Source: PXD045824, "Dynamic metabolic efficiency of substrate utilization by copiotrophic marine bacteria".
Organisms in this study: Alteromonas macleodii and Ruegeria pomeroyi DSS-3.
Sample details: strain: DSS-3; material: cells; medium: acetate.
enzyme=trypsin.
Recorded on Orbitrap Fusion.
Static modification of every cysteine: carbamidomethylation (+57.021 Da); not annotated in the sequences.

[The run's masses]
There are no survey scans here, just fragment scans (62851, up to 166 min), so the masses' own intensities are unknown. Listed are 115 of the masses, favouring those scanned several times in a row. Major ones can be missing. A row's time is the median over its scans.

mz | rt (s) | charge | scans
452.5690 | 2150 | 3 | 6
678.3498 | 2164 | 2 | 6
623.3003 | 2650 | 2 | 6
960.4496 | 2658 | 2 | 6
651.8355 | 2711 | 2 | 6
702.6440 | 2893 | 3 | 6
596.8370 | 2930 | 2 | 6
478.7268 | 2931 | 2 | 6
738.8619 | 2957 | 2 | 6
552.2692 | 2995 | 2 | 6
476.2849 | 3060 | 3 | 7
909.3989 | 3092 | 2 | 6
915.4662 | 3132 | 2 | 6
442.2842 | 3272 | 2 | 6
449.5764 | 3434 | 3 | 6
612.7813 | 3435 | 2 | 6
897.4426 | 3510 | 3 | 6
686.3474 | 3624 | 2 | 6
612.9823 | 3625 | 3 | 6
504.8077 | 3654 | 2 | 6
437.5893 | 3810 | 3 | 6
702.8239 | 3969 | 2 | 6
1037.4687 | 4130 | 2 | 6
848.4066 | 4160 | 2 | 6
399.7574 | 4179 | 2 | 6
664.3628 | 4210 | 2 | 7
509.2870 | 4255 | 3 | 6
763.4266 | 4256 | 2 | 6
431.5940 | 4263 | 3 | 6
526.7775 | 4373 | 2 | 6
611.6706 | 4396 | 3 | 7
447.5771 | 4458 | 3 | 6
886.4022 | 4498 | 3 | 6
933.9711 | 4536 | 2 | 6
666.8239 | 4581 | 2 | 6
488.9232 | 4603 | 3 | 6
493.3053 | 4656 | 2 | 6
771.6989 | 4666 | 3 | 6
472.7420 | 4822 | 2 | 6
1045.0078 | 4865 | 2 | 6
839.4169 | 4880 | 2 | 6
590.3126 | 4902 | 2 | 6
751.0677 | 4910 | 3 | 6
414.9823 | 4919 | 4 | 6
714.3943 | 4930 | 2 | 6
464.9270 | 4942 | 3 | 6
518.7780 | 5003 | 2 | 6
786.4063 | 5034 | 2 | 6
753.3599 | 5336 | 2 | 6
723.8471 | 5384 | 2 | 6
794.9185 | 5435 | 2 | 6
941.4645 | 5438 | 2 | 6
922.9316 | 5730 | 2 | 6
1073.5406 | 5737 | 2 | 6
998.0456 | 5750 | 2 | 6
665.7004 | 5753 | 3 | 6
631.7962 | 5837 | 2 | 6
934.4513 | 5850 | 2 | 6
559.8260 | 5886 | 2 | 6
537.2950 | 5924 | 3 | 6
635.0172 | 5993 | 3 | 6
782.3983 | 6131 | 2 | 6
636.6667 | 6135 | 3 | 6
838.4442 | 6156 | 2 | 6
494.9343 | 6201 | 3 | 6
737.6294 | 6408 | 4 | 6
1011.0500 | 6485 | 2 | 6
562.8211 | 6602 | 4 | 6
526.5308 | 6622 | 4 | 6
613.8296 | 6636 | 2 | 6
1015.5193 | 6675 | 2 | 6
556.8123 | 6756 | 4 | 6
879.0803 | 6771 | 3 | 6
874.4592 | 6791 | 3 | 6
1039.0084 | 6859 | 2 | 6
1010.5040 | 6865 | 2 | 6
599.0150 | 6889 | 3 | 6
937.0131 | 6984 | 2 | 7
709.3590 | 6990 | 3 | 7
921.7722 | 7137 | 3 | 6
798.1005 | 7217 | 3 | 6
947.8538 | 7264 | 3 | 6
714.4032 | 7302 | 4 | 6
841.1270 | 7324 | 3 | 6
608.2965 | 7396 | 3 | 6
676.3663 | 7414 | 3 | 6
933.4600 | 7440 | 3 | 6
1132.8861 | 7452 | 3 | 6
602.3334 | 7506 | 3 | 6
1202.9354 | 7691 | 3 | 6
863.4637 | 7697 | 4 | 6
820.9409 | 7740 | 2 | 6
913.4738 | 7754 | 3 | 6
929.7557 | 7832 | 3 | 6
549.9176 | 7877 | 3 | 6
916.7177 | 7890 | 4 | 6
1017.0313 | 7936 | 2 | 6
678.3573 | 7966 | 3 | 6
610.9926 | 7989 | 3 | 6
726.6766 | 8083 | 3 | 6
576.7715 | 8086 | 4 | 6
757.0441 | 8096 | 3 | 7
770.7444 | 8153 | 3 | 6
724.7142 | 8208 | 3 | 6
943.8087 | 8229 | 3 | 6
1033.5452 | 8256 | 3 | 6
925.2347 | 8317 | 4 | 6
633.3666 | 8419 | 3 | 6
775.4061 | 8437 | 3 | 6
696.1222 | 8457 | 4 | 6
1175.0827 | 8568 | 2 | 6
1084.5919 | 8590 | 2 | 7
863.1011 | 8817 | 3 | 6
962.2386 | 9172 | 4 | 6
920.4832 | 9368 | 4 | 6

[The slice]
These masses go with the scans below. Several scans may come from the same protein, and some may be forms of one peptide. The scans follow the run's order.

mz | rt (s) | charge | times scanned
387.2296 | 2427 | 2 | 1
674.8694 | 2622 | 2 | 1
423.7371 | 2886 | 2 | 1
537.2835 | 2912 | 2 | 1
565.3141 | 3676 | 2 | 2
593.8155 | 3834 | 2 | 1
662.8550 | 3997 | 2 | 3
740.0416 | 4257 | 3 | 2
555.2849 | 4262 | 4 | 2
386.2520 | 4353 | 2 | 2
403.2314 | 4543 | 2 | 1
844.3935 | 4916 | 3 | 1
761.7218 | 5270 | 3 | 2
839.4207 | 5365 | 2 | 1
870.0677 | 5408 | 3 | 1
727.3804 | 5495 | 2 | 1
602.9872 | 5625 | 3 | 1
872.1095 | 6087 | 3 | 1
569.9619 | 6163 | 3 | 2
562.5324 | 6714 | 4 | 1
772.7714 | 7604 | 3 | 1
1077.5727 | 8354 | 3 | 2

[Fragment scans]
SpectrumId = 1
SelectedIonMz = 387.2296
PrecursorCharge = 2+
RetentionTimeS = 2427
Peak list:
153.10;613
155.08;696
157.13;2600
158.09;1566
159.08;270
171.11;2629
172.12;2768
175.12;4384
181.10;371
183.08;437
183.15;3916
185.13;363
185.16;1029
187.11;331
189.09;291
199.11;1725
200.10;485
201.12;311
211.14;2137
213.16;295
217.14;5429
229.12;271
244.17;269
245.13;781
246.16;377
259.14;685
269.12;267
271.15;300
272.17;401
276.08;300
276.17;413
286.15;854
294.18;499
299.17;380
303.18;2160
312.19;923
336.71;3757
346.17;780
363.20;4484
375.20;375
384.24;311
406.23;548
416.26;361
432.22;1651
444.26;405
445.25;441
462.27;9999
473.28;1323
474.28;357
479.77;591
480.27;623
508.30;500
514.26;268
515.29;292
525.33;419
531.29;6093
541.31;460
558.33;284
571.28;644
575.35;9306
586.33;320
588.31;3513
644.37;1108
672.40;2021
Peak labels: 175.12 -> y1 +R; 276.17 -> y2 +T; 363.20 -> y3 +S; 462.27 -> y4 +V; 575.35 -> y5 +L; 672.40 -> y6 +P; 336.71 -> y6(2+); 199.11 -> b2 +TP; 312.19 -> b3 +L; 158.09 -> y1-NH3; 259.14 -> y2-NH3; 346.17 -> y3-NH3; 444.26 -> y4-H2O; 181.10 -> b2-H2O; 294.18 -> b3-H2O; 171.11 -> a2; 183.15 -> internal PL-CO; 185.16 -> internal LV-CO; 187.11 -> internal VS; 189.09 -> internal ST; 211.14 -> internal PL; 213.16 -> internal LV
Top hit: TPLVSTR (99%)

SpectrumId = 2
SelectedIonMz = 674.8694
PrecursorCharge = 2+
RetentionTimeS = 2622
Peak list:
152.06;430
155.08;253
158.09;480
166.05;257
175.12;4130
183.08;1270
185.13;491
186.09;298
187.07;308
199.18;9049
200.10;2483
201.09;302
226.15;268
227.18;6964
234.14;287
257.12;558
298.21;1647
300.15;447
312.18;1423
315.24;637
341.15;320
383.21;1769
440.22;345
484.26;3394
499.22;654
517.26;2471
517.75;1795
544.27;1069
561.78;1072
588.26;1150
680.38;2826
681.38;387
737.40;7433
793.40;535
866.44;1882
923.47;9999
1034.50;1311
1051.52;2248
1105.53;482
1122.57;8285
Peak labels: 175.12 -> y1 +R; 312.18 -> y2 +H; 383.21 -> y3 +A; 484.26 -> y4 +T; 680.38 -> y6 +PV; 737.40 -> y7 +G; 866.44 -> y8 +E; 923.47 -> y9 +G; 1051.52 -> y10 +Q; 1122.57 -> y11 +A; 561.78 -> y11(2+); 227.18 -> b2 +II; 298.21 -> b3 +A; 158.09 -> y1-NH3; 1034.50 -> y10-NH3; 517.26 -> y10-H2O(2+); 517.75 -> y10-NH3(2+); 1105.53 -> y11-NH3; 199.18 -> a2; 155.08 -> internal GP; 185.13 -> internal IA; 186.09 -> internal QG; 187.07 -> internal GE; 200.10 -> internal AQ; 257.12 -> internal AQG; 341.15 -> internal GEGP
Top hit: IIAQGEGPVTAHR (99%)

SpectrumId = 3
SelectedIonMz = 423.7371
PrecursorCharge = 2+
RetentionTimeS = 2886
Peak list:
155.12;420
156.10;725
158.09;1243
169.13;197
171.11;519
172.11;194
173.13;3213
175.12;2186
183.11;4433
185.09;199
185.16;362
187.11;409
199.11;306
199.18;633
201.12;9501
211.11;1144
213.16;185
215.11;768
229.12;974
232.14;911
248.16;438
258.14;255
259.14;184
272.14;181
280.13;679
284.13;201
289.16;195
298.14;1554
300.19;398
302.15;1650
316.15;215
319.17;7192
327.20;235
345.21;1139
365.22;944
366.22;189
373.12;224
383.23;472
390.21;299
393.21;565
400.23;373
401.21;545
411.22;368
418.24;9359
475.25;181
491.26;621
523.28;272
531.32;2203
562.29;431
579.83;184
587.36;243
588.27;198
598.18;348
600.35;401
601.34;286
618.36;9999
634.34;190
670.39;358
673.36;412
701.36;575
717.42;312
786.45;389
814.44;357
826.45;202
Peak labels: 175.12 -> y1 +R; 232.14 -> y2 +G; 319.17 -> y3 +S; 418.24 -> y4 +V; 531.32 -> y5 +L; 618.36 -> y6 +S; 717.42 -> y7 +V; 229.12 -> b2 +EV; 316.15 -> b3 +S; 158.09 -> y1-NH3; 215.11 -> y2-NH3; 302.15 -> y3-NH3; 400.23 -> y4-H2O; 401.21 -> y4-NH3; 600.35 -> y6-H2O; 211.11 -> b2-H2O; 298.14 -> b3-H2O; 411.22 -> b4-H2O; 201.12 -> a2; 185.16 -> internal LV-CO; 187.11 -> internal VS; 213.16 -> internal LV; 300.19 -> internal VSL
Top hit: EVSLVSGR (99%)

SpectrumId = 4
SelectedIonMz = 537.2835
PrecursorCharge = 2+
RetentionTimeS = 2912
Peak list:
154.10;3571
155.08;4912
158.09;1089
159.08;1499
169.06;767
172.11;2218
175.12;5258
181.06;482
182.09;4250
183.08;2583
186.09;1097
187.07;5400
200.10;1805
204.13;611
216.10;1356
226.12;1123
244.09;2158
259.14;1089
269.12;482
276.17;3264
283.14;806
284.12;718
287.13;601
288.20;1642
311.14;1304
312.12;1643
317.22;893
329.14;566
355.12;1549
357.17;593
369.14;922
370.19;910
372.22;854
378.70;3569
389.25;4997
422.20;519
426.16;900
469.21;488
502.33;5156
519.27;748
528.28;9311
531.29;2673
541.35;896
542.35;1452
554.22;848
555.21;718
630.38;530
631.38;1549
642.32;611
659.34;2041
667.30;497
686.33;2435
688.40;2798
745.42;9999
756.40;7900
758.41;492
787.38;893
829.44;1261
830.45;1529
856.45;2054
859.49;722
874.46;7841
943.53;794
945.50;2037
Peak labels: 175.12 -> y1 +R; 276.17 -> y2 +T; 389.25 -> y3 +L; 502.33 -> y4 +I; 631.38 -> y5 +E; 688.40 -> y6 +G; 745.42 -> y7 +G; 874.46 -> y8 +E; 945.50 -> y9 +A; 200.10 -> b2 +QA; 329.14 -> b3 +E; 158.09 -> y1-NH3; 259.14 -> y2-NH3; 372.22 -> y3-NH3; 856.45 -> y8-H2O; 182.09 -> b2-H2O; 183.08 -> b2-NH3; 311.14 -> b3-H2O; 312.12 -> b3-NH3; 369.14 -> b4-NH3; 426.16 -> b5-NH3; 554.22 -> b6-H2O; 555.21 -> b6-NH3; 667.30 -> b7-H2O; 172.11 -> a2; 528.28 -> prec-H2O(2+); 159.08 -> internal EG-CO; 169.06 -> internal EG-H2O; 187.07 -> internal EG; 244.09 -> internal EGG; 357.17 -> internal GGEI
Top hit: QAEGGEILTR (99%)

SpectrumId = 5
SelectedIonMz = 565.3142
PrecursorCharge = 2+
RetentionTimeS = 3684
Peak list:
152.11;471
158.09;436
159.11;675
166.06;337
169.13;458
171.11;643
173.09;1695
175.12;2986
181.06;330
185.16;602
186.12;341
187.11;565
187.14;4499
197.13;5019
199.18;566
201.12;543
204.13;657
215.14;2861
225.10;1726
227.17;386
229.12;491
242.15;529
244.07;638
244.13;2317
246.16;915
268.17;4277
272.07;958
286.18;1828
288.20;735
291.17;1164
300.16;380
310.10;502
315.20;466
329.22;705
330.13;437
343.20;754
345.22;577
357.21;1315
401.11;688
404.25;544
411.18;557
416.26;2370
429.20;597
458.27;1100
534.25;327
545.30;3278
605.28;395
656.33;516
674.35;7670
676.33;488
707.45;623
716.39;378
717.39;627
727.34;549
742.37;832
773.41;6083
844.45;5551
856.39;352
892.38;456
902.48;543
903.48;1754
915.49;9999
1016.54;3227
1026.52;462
Peak labels: 175.12 -> y1 +R; 246.16 -> y2 +A; 345.22 -> y3 +V; 416.26 -> y4 +A; 545.30 -> y5 +E; 674.35 -> y6 +E; 773.41 -> y7 +V; 844.45 -> y8 +A; 915.49 -> y9 +A; 1016.54 -> y10 +T; 215.14 -> b2 +IT; 286.18 -> b3 +A; 357.21 -> b4 +A; 158.09 -> y1-NH3; 656.33 -> y6-H2O; 197.13 -> b2-H2O; 268.17 -> b3-H2O; 187.14 -> a2; 329.22 -> a4; 171.11 -> internal AV; 173.09 -> internal TA; 201.12 -> internal VE-CO; 229.12 -> internal VE; 242.15 -> internal AAV; 244.13 -> internal TAA; 300.16 -> internal AVE; 330.13 -> internal EEA; 343.20 -> internal TAAV; 429.20 -> internal AVEE
Top hit: ITAAVEEAVAR (99%)

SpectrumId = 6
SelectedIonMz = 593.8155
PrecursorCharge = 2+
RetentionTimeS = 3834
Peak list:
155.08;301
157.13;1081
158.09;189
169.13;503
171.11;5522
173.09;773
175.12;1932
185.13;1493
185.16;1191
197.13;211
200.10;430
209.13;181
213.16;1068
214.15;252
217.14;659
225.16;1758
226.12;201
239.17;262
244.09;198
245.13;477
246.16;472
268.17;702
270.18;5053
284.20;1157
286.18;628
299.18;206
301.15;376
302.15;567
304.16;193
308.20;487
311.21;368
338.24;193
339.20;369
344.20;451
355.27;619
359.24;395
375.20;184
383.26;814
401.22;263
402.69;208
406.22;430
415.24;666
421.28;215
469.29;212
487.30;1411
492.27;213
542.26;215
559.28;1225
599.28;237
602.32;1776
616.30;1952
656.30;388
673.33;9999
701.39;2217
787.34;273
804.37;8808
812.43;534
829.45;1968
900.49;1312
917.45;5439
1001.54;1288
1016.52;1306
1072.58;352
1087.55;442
Peak labels: 175.12 -> y1 +R; 304.16 -> y2 +E; 375.20 -> y3 +A; 559.28 -> y5 +PS; 616.30 -> y6 +G; 673.33 -> y7 +G; 804.37 -> y8 +M; 402.69 -> y8(2+); 917.45 -> y9 +L; 1016.52 -> y10 +V; 1087.55 -> y11 +A; 171.11 -> b2 +VA; 270.18 -> b3 +V; 383.26 -> b4 +L; 812.43 -> b9; 158.09 -> y1-NH3; 542.26 -> y5-NH3; 599.28 -> y6-NH3; 656.30 -> y7-NH3; 787.34 -> y8-NH3; 355.27 -> a4; 155.08 -> internal GP; 185.16 -> internal VL-CO; 213.16 -> internal VL; 217.14 -> internal LM-CO; 245.13 -> internal LM; 284.20 -> internal AVL; 302.15 -> internal LMG; 344.20 -> internal VLM; 401.22 -> internal VLMG; 415.24 -> internal AVLM
Top hit: VAVLMGGPSAER (99%)
Likely also present: LATAQVDQLAR, charge 2, m/z 593.33; its peaks: 185.13 -> b2; 246.16 -> y2; 286.18 -> b3; 359.24 -> y3; 487.30 -> y4; 602.32 -> y5; 701.39 -> y6; 829.45 -> y7; 900.49 -> y8; 1001.54 -> y9; 1072.58 -> y10

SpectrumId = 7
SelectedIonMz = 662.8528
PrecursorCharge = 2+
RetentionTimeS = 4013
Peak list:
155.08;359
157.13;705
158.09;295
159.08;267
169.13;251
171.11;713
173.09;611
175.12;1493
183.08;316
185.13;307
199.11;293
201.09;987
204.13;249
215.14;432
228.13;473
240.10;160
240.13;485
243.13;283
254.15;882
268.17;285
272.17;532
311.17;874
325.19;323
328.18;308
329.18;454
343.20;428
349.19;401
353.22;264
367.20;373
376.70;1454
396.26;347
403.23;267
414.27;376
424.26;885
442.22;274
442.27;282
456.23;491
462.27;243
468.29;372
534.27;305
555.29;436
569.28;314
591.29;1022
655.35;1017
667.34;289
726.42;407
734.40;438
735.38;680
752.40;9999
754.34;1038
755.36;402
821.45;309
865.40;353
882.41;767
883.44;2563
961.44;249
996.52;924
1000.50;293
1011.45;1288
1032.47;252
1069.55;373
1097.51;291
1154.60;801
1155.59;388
Peak labels: 175.12 -> y1 +R; 272.17 -> y2 +P; 655.35 -> y6; 328.18 -> y6(2+); 752.40 -> y7 +P; 376.70 -> y7(2+); 883.44 -> y8 +M; 996.52 -> y9 +L; 1154.60 -> y11 +GT; 171.11 -> b2 +AV; 228.13 -> b3 +G; 329.18 -> b4 +T; 442.27 -> b5 +L; 158.09 -> y1-NH3; 734.40 -> y7-H2O; 735.38 -> y7-NH3; 569.28 -> y11-NH3(2+); 311.17 -> b4-H2O; 424.26 -> b5-H2O; 555.29 -> b6-H2O; 414.27 -> a5; 155.08 -> internal PG; 159.08 -> internal GT; 215.14 -> internal TL
Top hit: AVGTLMPPGTQPR (99%)
Likely also present: EAIEQYGMVER, charge 2, m/z 662.81; its peaks: 201.09 -> b2; 403.23 -> y3; 534.27 -> y4; 591.29 -> y5; 882.41 -> y7; 1011.45 -> y8

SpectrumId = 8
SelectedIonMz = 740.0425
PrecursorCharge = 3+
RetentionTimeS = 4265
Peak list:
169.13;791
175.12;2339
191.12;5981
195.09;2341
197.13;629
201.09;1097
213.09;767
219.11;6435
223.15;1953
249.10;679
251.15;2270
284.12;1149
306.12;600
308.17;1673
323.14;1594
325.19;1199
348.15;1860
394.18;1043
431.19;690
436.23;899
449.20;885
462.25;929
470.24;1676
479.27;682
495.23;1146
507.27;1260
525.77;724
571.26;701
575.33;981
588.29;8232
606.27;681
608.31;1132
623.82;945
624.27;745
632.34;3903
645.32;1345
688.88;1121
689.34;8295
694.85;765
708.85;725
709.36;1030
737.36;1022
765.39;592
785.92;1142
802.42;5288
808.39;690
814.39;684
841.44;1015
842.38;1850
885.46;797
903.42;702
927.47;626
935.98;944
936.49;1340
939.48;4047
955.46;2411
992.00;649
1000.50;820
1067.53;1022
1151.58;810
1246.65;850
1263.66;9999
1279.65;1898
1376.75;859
Peak labels: 175.12 -> y1 +R; 588.29 -> y5; 689.34 -> y6 +T; 802.42 -> y7 +L; 939.48 -> y8 +H; 470.24 -> y8(2+); 1067.53 -> y9 +Q; 1263.66 -> y11 +PV; 632.34 -> y11(2+); 1376.75 -> y12 +I; 688.88 -> y12(2+); 785.92 -> y14(2+) +GH; 885.46 -> y16(2+) +AQ; 935.98 -> y17(2+) +T; 1000.50 -> y18(2+) +E; 219.11 -> b2 +FA; 348.15 -> b3 +E; 449.20 -> b4 +T; 842.38 -> b8; 955.46 -> b9 +I; 1151.58 -> b11 +PV; 1279.65 -> b12 +Q; 708.85 -> b13(2+) +H; 765.39 -> b14(2+) +L; 571.26 -> y5-NH3; 525.77 -> y9-NH3(2+); 623.82 -> y11-NH3(2+); 841.44 -> y15-NH3(2+); 927.47 -> y17-NH3(2+); 992.00 -> y18-NH3(2+); 431.19 -> b4-H2O; 191.12 -> a2; 814.39 -> a8; 169.13 -> internal PV-CO; 195.09 -> internal GH; 197.13 -> internal PV; 201.09 -> internal AE; 223.15 -> internal HI-CO; 251.15 -> internal HI; 308.17 -> internal GHI; 323.14 -> internal QGH; 325.19 -> internal PVQ; 394.18 -> internal AQGH; 436.23 -> internal QGHI; 462.25 -> internal PVQH; 575.33 -> internal PVQHL; 709.36 -> b13(2+) M+1; 936.49 -> y17(2+) M+1
Top hit: FAETAQGHIPVQHLTPMGQR (99%)

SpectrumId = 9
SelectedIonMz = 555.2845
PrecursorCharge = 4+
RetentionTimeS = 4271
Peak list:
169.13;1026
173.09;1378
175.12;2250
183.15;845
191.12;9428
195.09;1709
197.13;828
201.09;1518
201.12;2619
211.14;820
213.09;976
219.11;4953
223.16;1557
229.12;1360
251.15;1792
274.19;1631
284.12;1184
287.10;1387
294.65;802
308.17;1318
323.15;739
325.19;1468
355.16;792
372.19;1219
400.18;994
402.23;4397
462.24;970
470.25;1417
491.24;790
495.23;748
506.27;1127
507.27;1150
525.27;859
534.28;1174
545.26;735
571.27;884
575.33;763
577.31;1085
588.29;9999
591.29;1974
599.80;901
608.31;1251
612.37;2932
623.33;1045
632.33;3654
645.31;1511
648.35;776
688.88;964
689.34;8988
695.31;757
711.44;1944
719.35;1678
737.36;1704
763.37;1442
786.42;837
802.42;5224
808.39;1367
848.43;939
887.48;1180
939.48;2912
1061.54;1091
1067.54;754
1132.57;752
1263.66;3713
Same neutral mass as scan 8, at another charge and at about the same time. The peaks in common include that scan's y6, y7, y8, y8(2+), y9, y11, y11(2+) and y12(2+).
Peak labels: 175.12 -> y1 +R; 491.24 -> y4 +MGQ; 588.29 -> y5 +P; 294.65 -> y5(2+); 689.34 -> y6 +T; 802.42 -> y7 +L; 939.48 -> y8 +H; 470.25 -> y8(2+); 1067.54 -> y9 +Q; 1263.66 -> y11 +PV; 632.33 -> y11(2+); 688.88 -> y12(2+) +I; 219.11 -> b2 +FA; 571.27 -> y5-NH3; 525.27 -> y9-H2O(2+); 623.33 -> y11-H2O(2+); 191.12 -> a2; 169.13 -> internal PV-CO; 173.09 -> internal TA; 183.15 -> internal IP-CO; 195.09 -> internal GH; 197.13 -> internal PV; 201.09 -> internal AE; 211.14 -> internal IP; 223.16 -> internal HI-CO; 251.15 -> internal HI; 308.17 -> internal GHI; 323.15 -> internal QGH; 325.19 -> internal PVQ; 462.24 -> internal PVQH; 575.33 -> internal PVQHL
Top hit: FAETAQGHIPVQHLTPMGQR (99%)

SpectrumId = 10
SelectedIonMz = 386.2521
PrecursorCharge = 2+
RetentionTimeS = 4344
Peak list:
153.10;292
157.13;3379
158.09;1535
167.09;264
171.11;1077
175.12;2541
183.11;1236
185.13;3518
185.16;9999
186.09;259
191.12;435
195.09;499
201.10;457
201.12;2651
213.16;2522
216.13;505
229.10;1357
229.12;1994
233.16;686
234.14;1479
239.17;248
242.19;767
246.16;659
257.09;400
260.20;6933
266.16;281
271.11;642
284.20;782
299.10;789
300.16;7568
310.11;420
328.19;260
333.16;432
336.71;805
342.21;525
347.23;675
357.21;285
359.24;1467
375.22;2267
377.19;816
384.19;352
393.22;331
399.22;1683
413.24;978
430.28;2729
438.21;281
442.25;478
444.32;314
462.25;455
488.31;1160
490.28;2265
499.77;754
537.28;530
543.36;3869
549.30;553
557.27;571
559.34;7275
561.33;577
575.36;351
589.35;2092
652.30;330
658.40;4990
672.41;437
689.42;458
Peak labels: 260.20 -> y2 +LK; 375.22 -> y3 +D; 488.31 -> y4 +L; 559.34 -> y5 +A; 213.16 -> b2 +IV; 284.20 -> b3 +A; 242.19 -> y2-H2O; 357.21 -> y3-H2O; 185.16 -> a2; 300.16 -> internal ALD; 399.22 -> internal VALD; 413.24 -> internal ALDL
Top hit: IVALDLK (70%)
Likely also present: NAFIVDGHKVDISK, charge 4, m/z 386.46; its peaks: 186.09 -> b2; 234.14 -> y2; 333.16 -> b3; 347.23 -> y3; 462.25 -> y4; 689.42 -> y6

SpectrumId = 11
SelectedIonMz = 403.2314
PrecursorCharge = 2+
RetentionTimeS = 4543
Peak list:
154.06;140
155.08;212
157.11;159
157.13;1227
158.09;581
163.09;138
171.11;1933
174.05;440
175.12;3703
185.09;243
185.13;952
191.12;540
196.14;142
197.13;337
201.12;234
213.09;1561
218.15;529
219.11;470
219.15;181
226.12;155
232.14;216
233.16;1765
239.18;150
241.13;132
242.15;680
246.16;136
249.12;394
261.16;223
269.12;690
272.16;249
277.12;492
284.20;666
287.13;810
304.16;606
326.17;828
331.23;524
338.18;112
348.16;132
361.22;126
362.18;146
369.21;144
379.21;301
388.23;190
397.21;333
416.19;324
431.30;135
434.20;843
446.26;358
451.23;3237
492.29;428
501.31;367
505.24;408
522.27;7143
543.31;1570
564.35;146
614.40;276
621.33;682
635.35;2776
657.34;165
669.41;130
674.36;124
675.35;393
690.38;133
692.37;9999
Peak labels: 175.12 -> y1 +R; 304.16 -> y2 +E; 451.23 -> y3 +F; 522.27 -> y4 +A; 635.35 -> y5 +L; 692.37 -> y6 +G; 171.11 -> b2 +LG; 284.20 -> b3 +L; 157.11 -> y1-H2O; 158.09 -> y1-NH3; 287.13 -> y2-NH3; 434.20 -> y3-NH3; 505.24 -> y4-NH3; 674.36 -> y6-H2O; 675.35 -> y6-NH3; 157.13 -> internal LA-CO; 185.13 -> internal LA; 191.12 -> internal AF-CO; 219.11 -> internal AF; 242.15 -> internal GLA; 249.12 -> internal FE-CO; 277.12 -> internal FE; 348.16 -> internal AFE
Top hit: LGLAFER (99%)
Likely also present: LFPDIAK, charge 2, m/z 402.24; its peaks: 218.15 -> y2; 261.16 -> b2; 331.23 -> y3; 446.26 -> y4; 543.31 -> y5; 690.38 -> y6

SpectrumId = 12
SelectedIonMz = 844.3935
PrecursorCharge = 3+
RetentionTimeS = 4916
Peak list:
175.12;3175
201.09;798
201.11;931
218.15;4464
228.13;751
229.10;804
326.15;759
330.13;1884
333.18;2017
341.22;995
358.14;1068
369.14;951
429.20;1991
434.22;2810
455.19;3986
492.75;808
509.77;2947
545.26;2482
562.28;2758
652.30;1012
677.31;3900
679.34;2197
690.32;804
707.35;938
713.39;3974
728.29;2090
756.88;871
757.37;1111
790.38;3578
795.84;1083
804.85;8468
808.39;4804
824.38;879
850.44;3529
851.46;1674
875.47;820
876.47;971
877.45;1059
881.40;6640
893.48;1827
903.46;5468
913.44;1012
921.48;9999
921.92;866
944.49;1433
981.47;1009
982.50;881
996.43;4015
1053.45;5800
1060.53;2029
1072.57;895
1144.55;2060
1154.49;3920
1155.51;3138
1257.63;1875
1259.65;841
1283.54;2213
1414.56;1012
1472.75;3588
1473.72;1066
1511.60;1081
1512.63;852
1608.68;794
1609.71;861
Peak labels: nothing assigned
Top hit: no reliable match

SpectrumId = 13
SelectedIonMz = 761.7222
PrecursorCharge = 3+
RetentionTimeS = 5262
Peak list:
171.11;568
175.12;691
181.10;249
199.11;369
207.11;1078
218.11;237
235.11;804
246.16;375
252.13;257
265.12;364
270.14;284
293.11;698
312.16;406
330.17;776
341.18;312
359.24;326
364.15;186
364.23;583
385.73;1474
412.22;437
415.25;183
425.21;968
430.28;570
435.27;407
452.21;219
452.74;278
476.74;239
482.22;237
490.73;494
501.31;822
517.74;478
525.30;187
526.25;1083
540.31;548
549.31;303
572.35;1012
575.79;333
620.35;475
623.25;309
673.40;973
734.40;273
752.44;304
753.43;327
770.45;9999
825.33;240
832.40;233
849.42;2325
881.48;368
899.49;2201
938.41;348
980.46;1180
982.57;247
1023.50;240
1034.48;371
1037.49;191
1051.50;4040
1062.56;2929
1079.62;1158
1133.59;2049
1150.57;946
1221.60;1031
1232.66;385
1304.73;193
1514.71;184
Peak labels: 175.12 -> y1 +R; 246.16 -> y2 +A; 359.24 -> y3 +I; 430.28 -> y4 +A; 501.31 -> y5 +A; 572.35 -> y6 +A; 673.40 -> y7 +T; 770.45 -> y8 +P; 385.73 -> y8(2+); 899.49 -> y9 +E; 1062.56 -> y10 +Y; 1133.59 -> y11 +A; 1232.66 -> y12 +V; 364.23 -> b3 +ILH; 435.27 -> b4 +A; 549.31 -> b5 +N; 620.35 -> b6 +A; 734.40 -> b7 +N; 849.42 -> b8 +D; 425.21 -> b8(2+); 980.46 -> b9 +M; 490.73 -> b9(2+); 1051.50 -> b10 +A; 526.25 -> b10(2+); 1150.57 -> b11 +V; 575.79 -> b11(2+); 1221.60 -> b12 +A; 752.44 -> y8-H2O; 753.43 -> y8-NH3; 881.48 -> y9-H2O; 482.22 -> b9-NH3(2+); 1034.48 -> b10-NH3; 517.74 -> b10-NH3(2+); 1023.50 -> a10; 171.11 -> internal AV; 181.10 -> internal PT-H2O; 199.11 -> internal PT; 207.11 -> internal AY-CO; 235.11 -> internal AY; 252.13 -> internal PTA-H2O; 265.12 -> internal YE-CO; 270.14 -> internal PTA; 293.11 -> internal YE; 341.18 -> internal PTAA; 364.15 -> internal AYE; 412.22 -> internal PTAAA; 525.30 -> internal PTAAAI
Top hit: ILHANANDMAVAYEPTAAAIAR (99%)

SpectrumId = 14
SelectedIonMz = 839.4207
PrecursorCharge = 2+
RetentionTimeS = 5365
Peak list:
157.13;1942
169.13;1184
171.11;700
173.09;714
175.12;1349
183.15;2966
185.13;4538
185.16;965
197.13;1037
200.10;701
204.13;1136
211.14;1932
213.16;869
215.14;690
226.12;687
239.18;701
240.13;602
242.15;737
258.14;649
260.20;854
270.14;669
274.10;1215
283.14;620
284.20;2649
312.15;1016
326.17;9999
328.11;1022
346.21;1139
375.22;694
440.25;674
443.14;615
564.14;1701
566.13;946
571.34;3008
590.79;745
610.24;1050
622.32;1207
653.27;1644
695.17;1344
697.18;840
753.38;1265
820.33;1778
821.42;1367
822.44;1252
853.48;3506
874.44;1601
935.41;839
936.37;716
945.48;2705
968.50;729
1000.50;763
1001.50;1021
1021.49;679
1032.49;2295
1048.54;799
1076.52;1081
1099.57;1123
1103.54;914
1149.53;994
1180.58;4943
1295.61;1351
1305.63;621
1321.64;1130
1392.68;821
Peak labels: 260.20 -> y2 +KL; 375.22 -> y3 +D; 571.34 -> y5 +PV; 853.48 -> y8 +PAN; 968.50 -> y9 +D; 1180.58 -> y11 +PD; 590.79 -> y11(2+); 1295.61 -> y12 +D; 753.38 -> y14(2+) +PL; 173.09 -> b2 +TA; 270.14 -> b3 +P; 242.15 -> a3; 283.14 -> internal PAN; 312.15 -> internal PVD; 326.17 -> internal PLD; 328.11 -> internal DPD; 440.25 -> internal PVDK; 443.14 -> internal DPDD; 610.24 -> internal PDDPAN; 653.27 -> internal PLDPDD
Top hit: TAPLDPDDPANPVDKL (99%)

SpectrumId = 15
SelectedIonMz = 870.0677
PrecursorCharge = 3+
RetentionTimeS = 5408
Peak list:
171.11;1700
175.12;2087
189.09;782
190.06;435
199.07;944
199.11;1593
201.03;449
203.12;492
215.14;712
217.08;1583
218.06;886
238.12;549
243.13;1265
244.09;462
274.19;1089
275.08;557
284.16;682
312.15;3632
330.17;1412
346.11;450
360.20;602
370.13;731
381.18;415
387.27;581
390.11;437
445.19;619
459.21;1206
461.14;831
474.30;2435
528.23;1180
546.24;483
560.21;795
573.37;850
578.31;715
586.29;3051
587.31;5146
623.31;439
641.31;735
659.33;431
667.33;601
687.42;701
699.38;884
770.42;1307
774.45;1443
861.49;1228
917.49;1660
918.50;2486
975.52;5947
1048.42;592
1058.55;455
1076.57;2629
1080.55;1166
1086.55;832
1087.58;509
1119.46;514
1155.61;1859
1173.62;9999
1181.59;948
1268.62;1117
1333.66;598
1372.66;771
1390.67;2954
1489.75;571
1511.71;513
Peak labels: nothing assigned
Top hit: no peptide assigned

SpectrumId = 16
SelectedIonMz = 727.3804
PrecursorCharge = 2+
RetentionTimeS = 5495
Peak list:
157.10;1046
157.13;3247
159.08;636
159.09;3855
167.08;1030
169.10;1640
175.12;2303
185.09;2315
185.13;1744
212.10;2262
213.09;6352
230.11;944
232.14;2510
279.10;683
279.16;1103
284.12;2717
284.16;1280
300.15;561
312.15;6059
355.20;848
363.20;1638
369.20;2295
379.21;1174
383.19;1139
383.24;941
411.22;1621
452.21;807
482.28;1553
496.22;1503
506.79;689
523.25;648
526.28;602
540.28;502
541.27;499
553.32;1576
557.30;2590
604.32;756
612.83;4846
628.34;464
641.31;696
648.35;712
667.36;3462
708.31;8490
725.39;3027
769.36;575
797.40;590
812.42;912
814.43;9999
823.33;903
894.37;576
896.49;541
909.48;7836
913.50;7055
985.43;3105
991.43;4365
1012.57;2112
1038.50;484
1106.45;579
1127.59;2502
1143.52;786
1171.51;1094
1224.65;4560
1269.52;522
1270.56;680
Peak labels: 175.12 -> y1 +R; 232.14 -> y2 +G; 369.20 -> y3 +H; 482.28 -> y4 +L; 553.32 -> y5 +A; 667.36 -> y6 +N; 814.43 -> y7 +F; 913.50 -> y8 +V; 1012.57 -> y9 +V; 506.79 -> y9(2+); 1127.59 -> y10 +D; 1224.65 -> y11 +P; 612.83 -> y11(2+); 648.35 -> y12(2+) +A; 159.08 -> b2 +AS; 230.11 -> b3 +A; 541.27 -> b6 +PDV; 797.40 -> y7-NH3; 604.32 -> y11-NH3(2+); 212.10 -> b3-H2O; 523.25 -> b6-H2O; 284.12 -> internal APD; 312.15 -> internal PDV; 411.22 -> internal PDVV
Top hit: ASAPDVVFNALHGR (99%)
Likely also present: AAVHFDQTDWVPSPAPGVER, charge 3, m/z 727.02; its peaks: 379.21 -> b4; 526.28 -> b5; 557.30 -> y5; 628.34 -> y6; 641.31 -> b6; 725.39 -> y7; 769.36 -> b7; 812.42 -> y8; 909.48 -> y9; 985.43 -> b9; 1171.51 -> b10

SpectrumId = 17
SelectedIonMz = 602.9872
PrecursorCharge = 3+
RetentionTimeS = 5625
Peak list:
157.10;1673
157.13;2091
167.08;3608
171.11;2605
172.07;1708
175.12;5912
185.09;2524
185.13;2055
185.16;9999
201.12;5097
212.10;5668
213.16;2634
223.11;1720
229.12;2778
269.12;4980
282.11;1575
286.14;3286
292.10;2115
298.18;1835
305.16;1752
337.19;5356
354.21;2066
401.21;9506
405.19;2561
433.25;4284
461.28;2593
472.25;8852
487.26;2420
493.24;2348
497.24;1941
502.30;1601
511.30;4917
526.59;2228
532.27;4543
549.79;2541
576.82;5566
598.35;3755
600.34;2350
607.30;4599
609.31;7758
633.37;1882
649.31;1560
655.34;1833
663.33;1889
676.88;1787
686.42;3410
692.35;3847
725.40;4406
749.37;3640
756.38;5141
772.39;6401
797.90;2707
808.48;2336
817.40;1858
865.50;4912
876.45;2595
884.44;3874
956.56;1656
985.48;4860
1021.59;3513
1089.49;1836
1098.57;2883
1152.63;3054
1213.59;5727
Peak labels: 175.12 -> y1 +R; 401.21 -> y3 +PE; 472.25 -> y4 +A; 609.31 -> y5 +H; 305.16 -> y5(2+); 756.38 -> y6 +F; 884.44 -> y7 +Q; 985.48 -> y8 +T; 493.24 -> y8(2+); 1098.57 -> y9 +L; 549.79 -> y9(2+); 1213.59 -> y10 +D; 607.30 -> y10(2+); 692.35 -> y12(2+) +GI; 749.37 -> y13(2+) +N; 797.90 -> y14(2+) +P; 532.27 -> y14(3+); 213.16 -> b2 +LV; 185.16 -> a2; 171.11 -> internal GI; 172.07 -> internal NG; 201.12 -> internal ID-CO; 212.10 -> internal PN; 229.12 -> internal ID; 269.12 -> internal PNG; 286.14 -> internal GID; 497.24 -> internal PNGID
Top hit: LVPNGIDLTQFHAPER (99%)
Likely also present: IASYATAGLDPSIMGVGPIHASRK, charge 4, m/z 603.82; its peaks: 185.13 -> b2; 461.28 -> y4; 865.50 -> y8; 1021.59 -> y10; 1152.63 -> y11

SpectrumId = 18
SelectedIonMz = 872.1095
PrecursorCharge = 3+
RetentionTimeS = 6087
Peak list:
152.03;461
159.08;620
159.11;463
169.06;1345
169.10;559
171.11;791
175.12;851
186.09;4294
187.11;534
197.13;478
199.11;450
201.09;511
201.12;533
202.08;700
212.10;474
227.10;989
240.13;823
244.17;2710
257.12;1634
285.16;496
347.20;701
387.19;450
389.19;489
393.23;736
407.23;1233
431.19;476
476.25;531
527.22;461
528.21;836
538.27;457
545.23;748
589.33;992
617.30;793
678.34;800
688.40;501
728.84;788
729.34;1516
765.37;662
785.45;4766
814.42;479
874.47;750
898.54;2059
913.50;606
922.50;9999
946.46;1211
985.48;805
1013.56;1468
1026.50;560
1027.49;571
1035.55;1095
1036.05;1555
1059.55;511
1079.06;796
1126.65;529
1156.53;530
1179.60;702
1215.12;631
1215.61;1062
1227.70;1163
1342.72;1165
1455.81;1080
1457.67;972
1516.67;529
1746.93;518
Peak labels: 175.12 -> y1 +R; 347.20 -> y3 +TA; 476.25 -> y4 +E; 589.33 -> y5 +I; 688.40 -> y6 +V; 785.45 -> y7 +P; 393.23 -> y7(2+); 898.54 -> y8 +L; 1013.56 -> y9 +D; 1126.65 -> y10 +L; 1227.70 -> y11 +T; 1342.72 -> y12 +D; 1455.81 -> y13 +L; 1746.93 -> y16 +PGH; 922.50 -> y17(2+) +P; 1035.55 -> y19(2+) +PE; 1079.06 -> y20(2+) +S; 1179.60 -> y22(2+) +SN; 1215.12 -> y23(2+) +A; 186.09 -> b2 +GQ; 257.12 -> b3 +A; 545.23 -> b6 +SNS; 913.50 -> y17-H2O(2+); 169.06 -> b2-NH3; 527.22 -> b6-H2O; 528.21 -> b6-NH3; 159.08 -> internal AS; 197.13 -> internal PV; 199.11 -> internal PE-CO; 202.08 -> internal SN; 227.10 -> internal PE; 389.19 -> internal PPGH; 617.30 -> internal PPGHLD; 1036.05 -> y19(2+) M+1; 1215.61 -> y23(2+) M+1
Top hit: GQASNSPEPPGHLDTLDLPVIETAR (99%)
Likely also present: VSAELEGKEVDDEDLNGYLMYPK, charge 3, m/z 872.08; its peaks: 187.11 -> b2; 244.17 -> y2; 387.19 -> b4; 407.23 -> y3; 538.27 -> y4; 814.42 -> y6; 985.48 -> y8; 1516.67 -> b14

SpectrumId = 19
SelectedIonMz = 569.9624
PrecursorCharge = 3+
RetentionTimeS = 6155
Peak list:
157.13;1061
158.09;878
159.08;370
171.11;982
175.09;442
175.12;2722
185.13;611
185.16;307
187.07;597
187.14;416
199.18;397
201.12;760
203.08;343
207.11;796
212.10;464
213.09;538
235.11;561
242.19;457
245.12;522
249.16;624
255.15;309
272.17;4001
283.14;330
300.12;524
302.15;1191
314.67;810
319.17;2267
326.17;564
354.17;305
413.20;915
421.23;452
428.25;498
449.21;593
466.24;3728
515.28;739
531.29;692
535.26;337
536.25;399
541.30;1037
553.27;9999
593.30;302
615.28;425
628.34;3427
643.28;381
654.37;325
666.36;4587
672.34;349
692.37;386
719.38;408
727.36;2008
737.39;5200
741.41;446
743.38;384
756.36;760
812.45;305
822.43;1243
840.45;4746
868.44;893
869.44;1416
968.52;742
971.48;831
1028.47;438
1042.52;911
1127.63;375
Peak labels: 175.12 -> y1 +R; 319.17 -> y3 +GS; 466.24 -> y4 +F; 553.27 -> y5 +S; 666.36 -> y6 +L; 737.39 -> y7 +A; 868.44 -> y8 +M; 187.07 -> b2 +AD; 428.25 -> b4 +LK; 515.28 -> b5 +S; 727.36 -> b7 +PD; 840.45 -> b8 +L; 1042.52 -> b10 +MA; 158.09 -> y1-NH3; 245.12 -> y2-NH3; 302.15 -> y3-NH3; 449.21 -> y4-NH3; 535.26 -> y5-H2O; 536.25 -> y5-NH3; 719.38 -> y7-H2O; 822.43 -> b8-H2O; 159.08 -> a2; 812.45 -> a8; 157.13 -> internal AL-CO; 175.09 -> internal MA-CO; 185.13 -> internal AL; 201.12 -> internal LS; 203.08 -> internal MA; 207.11 -> internal SF-CO; 213.09 -> internal PD; 235.11 -> internal SF; 242.19 -> internal LK; 300.12 -> internal SPD; 326.17 -> internal PDL; 413.20 -> internal SPDL
Top hit: ADLKSPDLMALSFGSR (99%)

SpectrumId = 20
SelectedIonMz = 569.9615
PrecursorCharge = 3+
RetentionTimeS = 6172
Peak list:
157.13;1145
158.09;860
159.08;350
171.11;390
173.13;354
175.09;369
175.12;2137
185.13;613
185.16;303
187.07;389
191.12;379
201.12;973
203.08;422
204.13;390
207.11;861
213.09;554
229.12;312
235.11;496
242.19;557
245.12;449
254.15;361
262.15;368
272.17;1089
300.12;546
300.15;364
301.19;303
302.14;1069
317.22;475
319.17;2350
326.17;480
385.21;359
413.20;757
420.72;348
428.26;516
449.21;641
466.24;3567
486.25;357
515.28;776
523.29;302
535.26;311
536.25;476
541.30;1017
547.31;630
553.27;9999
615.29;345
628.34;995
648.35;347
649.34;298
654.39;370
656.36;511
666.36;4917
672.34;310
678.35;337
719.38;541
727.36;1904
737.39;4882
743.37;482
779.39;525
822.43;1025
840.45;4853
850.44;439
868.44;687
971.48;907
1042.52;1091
Same precursor as scan 19 and at about the same time. The peaks in common include that scan's b10, y1, y3, y4, y5, y6, y7 and y8.
Peak labels: 175.12 -> y1 +R; 262.15 -> y2 +S; 319.17 -> y3 +G; 466.24 -> y4 +F; 553.27 -> y5 +S; 666.36 -> y6 +L; 737.39 -> y7 +A; 868.44 -> y8 +M; 187.07 -> b2 +AD; 300.15 -> b3 +L; 515.28 -> b5 +KS; 727.36 -> b7 +PD; 840.45 -> b8 +L; 420.72 -> b8(2+); 971.48 -> b9 +M; 486.25 -> b9(2+); 1042.52 -> b10 +A; 158.09 -> y1-NH3; 245.12 -> y2-NH3; 302.14 -> y3-NH3; 449.21 -> y4-NH3; 535.26 -> y5-H2O; 536.25 -> y5-NH3; 648.35 -> y6-H2O; 719.38 -> y7-H2O; 822.43 -> b8-H2O; 159.08 -> a2; 157.13 -> internal AL-CO; 173.13 -> internal LS-CO; 175.09 -> internal MA-CO; 185.13 -> internal AL; 201.12 -> internal LS; 203.08 -> internal MA; 207.11 -> internal SF-CO; 213.09 -> internal PD; 229.12 -> internal DL; 235.11 -> internal SF; 242.19 -> internal LK; 300.12 -> internal SPD; 326.17 -> internal PDL; 413.20 -> internal SPDL
Top hit: ADLKSPDLMALSFGSR (99%)

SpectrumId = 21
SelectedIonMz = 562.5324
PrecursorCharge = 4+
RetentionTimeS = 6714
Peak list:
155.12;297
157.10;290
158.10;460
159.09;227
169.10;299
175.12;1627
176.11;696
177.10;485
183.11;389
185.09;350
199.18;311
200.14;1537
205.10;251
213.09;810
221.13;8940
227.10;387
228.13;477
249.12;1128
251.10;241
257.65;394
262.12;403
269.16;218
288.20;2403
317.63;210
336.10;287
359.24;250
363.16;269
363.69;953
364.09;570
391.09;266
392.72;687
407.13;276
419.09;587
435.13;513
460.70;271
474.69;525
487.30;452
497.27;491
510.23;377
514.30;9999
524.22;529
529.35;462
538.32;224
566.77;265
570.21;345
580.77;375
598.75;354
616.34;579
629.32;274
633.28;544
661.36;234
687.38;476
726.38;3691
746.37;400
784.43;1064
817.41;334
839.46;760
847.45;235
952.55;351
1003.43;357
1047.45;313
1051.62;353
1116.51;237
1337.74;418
Peak labels: nothing assigned
Top hit: no reliable match

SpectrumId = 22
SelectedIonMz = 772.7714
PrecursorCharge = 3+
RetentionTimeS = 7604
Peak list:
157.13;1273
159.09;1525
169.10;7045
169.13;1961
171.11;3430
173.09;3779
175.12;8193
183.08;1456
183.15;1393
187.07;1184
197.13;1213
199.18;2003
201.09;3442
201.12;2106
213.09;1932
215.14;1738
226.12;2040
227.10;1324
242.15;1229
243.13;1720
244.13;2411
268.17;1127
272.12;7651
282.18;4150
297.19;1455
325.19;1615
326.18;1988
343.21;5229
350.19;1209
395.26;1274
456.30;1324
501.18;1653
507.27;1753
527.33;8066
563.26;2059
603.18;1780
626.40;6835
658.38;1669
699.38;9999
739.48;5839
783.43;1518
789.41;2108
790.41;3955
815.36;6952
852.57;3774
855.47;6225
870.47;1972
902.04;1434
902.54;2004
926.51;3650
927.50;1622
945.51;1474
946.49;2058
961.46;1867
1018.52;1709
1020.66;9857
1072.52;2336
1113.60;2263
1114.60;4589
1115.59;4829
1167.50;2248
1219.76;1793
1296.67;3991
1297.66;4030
Peak labels: 175.12 -> y1 +R; 343.21 -> y3 +PA; 456.30 -> y4 +L; 527.33 -> y5 +A; 626.40 -> y6 +V; 739.48 -> y7 +I; 852.57 -> y8 +L; 1020.66 -> y10 +PA; 1219.76 -> y12 +AQ; 902.04 -> y17(2+); 272.12 -> b3 +AAE; 790.41 -> b7; 1296.67 -> b12; 789.41 -> b15(2+) +PAL; 326.18 -> y3-NH3; 244.13 -> a3; 282.18 -> internal PAL; 395.26 -> internal PALI; 902.54 -> y17(2+) M+1; 1297.66 -> b12 M+1
Top hit: AAELEYLIGHAQPALIVALPAR (99%)

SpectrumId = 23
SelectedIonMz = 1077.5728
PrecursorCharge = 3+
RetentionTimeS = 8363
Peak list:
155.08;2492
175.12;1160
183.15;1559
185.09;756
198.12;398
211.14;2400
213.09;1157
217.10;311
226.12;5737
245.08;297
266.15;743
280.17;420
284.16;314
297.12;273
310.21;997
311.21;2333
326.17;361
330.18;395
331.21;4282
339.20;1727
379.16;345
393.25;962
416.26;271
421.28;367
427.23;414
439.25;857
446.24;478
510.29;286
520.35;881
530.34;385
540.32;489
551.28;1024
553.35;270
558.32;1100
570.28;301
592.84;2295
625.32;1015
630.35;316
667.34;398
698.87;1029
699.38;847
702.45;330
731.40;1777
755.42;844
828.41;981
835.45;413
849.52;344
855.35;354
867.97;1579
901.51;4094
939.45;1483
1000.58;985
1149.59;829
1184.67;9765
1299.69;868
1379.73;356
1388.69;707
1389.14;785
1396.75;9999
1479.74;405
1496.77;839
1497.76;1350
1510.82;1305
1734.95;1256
Peak labels: 175.12 -> y1 +R; 331.21 -> y3 +GV; 446.24 -> y4 +D; 280.17 -> y5(2+) +L; 630.35 -> y6 +A; 731.40 -> y7 +T; 901.51 -> y9 +GI; 1000.58 -> y10 +V; 1184.67 -> y12 +PS; 592.84 -> y12(2+); 1299.69 -> y13 +D; 1396.75 -> y14 +P; 698.87 -> y14(2+); 755.42 -> y15(2+) +L; 1734.95 -> y18 +PGA; 867.97 -> y18(2+); 558.32 -> b5; 1496.77 -> b14; 1379.73 -> y14-NH3; 217.10 -> b2-H2O; 330.18 -> b3-H2O; 427.23 -> b4-H2O; 540.32 -> b5-H2O; 849.52 -> b8-H2O; 1479.74 -> b14-NH3; 530.34 -> a5; 155.08 -> internal PG; 183.15 -> internal LP-CO; 185.09 -> internal PS; 198.12 -> internal QP-CO; 211.14 -> internal LP; 213.09 -> internal PD; 226.12 -> internal QP; 245.08 -> internal DE; 266.15 -> internal PSV-H2O; 284.16 -> internal PSV; 310.21 -> internal PLV; 326.17 -> internal LPD; 339.20 -> internal PGAL; 421.28 -> internal LPLP; 439.25 -> internal PLVE; 520.35 -> internal PLPLV; 551.28 -> internal PGALPD; 625.32 -> internal PLVEAD; 1497.76 -> b14 M+1
Top hit: FSLPLPLVEADEGQPGALPDPSVGITALDGVR (90%)

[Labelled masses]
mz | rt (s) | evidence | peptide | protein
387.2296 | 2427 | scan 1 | TPLVSTR | Glycosyl transferase, group 1 family protein (Q5LV48)
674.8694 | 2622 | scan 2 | IIAQGEGPVTAHR | NLP/P60 family protein (Q5LM46)
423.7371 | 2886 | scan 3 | EVSLVSGR | ddl
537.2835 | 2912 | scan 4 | QAEGGEILTR | Transcriptional regulator, LacI family (Q5LKX7)
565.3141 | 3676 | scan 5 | ITAAVEEAVAR | DUF1638 domain-containing protein (Q5LRG6)
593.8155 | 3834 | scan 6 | VAVLMGGPSAER | ddl
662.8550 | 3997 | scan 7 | AVGTLMPPGTQPR | NLP/P60 family protein (Q5LM46)
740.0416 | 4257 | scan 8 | FAETAQGHIPVQHLTPMGQR | NLP/P60 family protein (Q5LM46)
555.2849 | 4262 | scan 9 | FAETAQGHIPVQHLTPMGQR | NLP/P60 family protein (Q5LM46)
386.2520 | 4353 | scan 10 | IVALDLK (uncertain) | Quinoprotein ethanol dehydrogenase (Q5LTA6), if the peptide is right
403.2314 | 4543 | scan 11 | LGLAFER | DUF1638 domain-containing protein (Q5LRG6)
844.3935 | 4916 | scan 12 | unassigned | -
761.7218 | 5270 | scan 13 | ILHANANDMAVAYEPTAAAIAR | NLP/P60 family protein (Q5LM46)
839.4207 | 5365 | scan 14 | TAPLDPDDPANPVDKL | TraD/TraG TraM recognition site domain-containing protein (Q5LU28)
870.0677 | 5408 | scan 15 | unassigned | -
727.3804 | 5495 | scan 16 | ASAPDVVFNALHGR | ddl
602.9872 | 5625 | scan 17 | LVPNGIDLTQFHAPER | Glycosyl transferase, group 1 family protein (Q5LV48)
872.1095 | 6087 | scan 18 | GQASNSPEPPGHLDTLDLPVIETAR | Glycosyl transferase, group 1 family protein (Q5LV48)
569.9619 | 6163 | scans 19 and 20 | ADLKSPDLMALSFGSR | NLP/P60 family protein (Q5LM46)
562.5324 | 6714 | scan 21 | unassigned | -
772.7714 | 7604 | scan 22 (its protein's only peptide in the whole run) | AAELEYLIGHAQPALIVALPAR | AMP-binding protein (Q5LTG5) (rests on one peptide)
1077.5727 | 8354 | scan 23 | FSLPLPLVEADEGQPGALPDPSVGITALDGVR | histidine kinase (Q5LQX2)

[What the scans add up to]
- Scans 1, 17 and 18: 3 peptides of Glycosyl transferase, group 1 family protein (SPO0854, Q5LV48). These scans cover residues 55-79, 166-181 and 280-286 of its 359 residues.
- Scans 2, 7, 8, 9, 13, 19 and 20: 5 peptides of NLP/P60 family protein (SPO3718, Q5LM46). These scans cover residues 80-95, 105-124, 177-189 and 209-243 of its 249 residues.
- Scans 3, 6 and 16: 3 peptides of D-alanine--D-alanine ligase (ddl, Q5LU57). These scans cover residues 11-30 and 58-71 of its 306 residues.
- Scans 5 and 11: 2 peptides of DUF1638 domain-containing protein (SPO2162, Q5LRG6). These scans cover residues 64-74 and 192-198 of its 220 residues.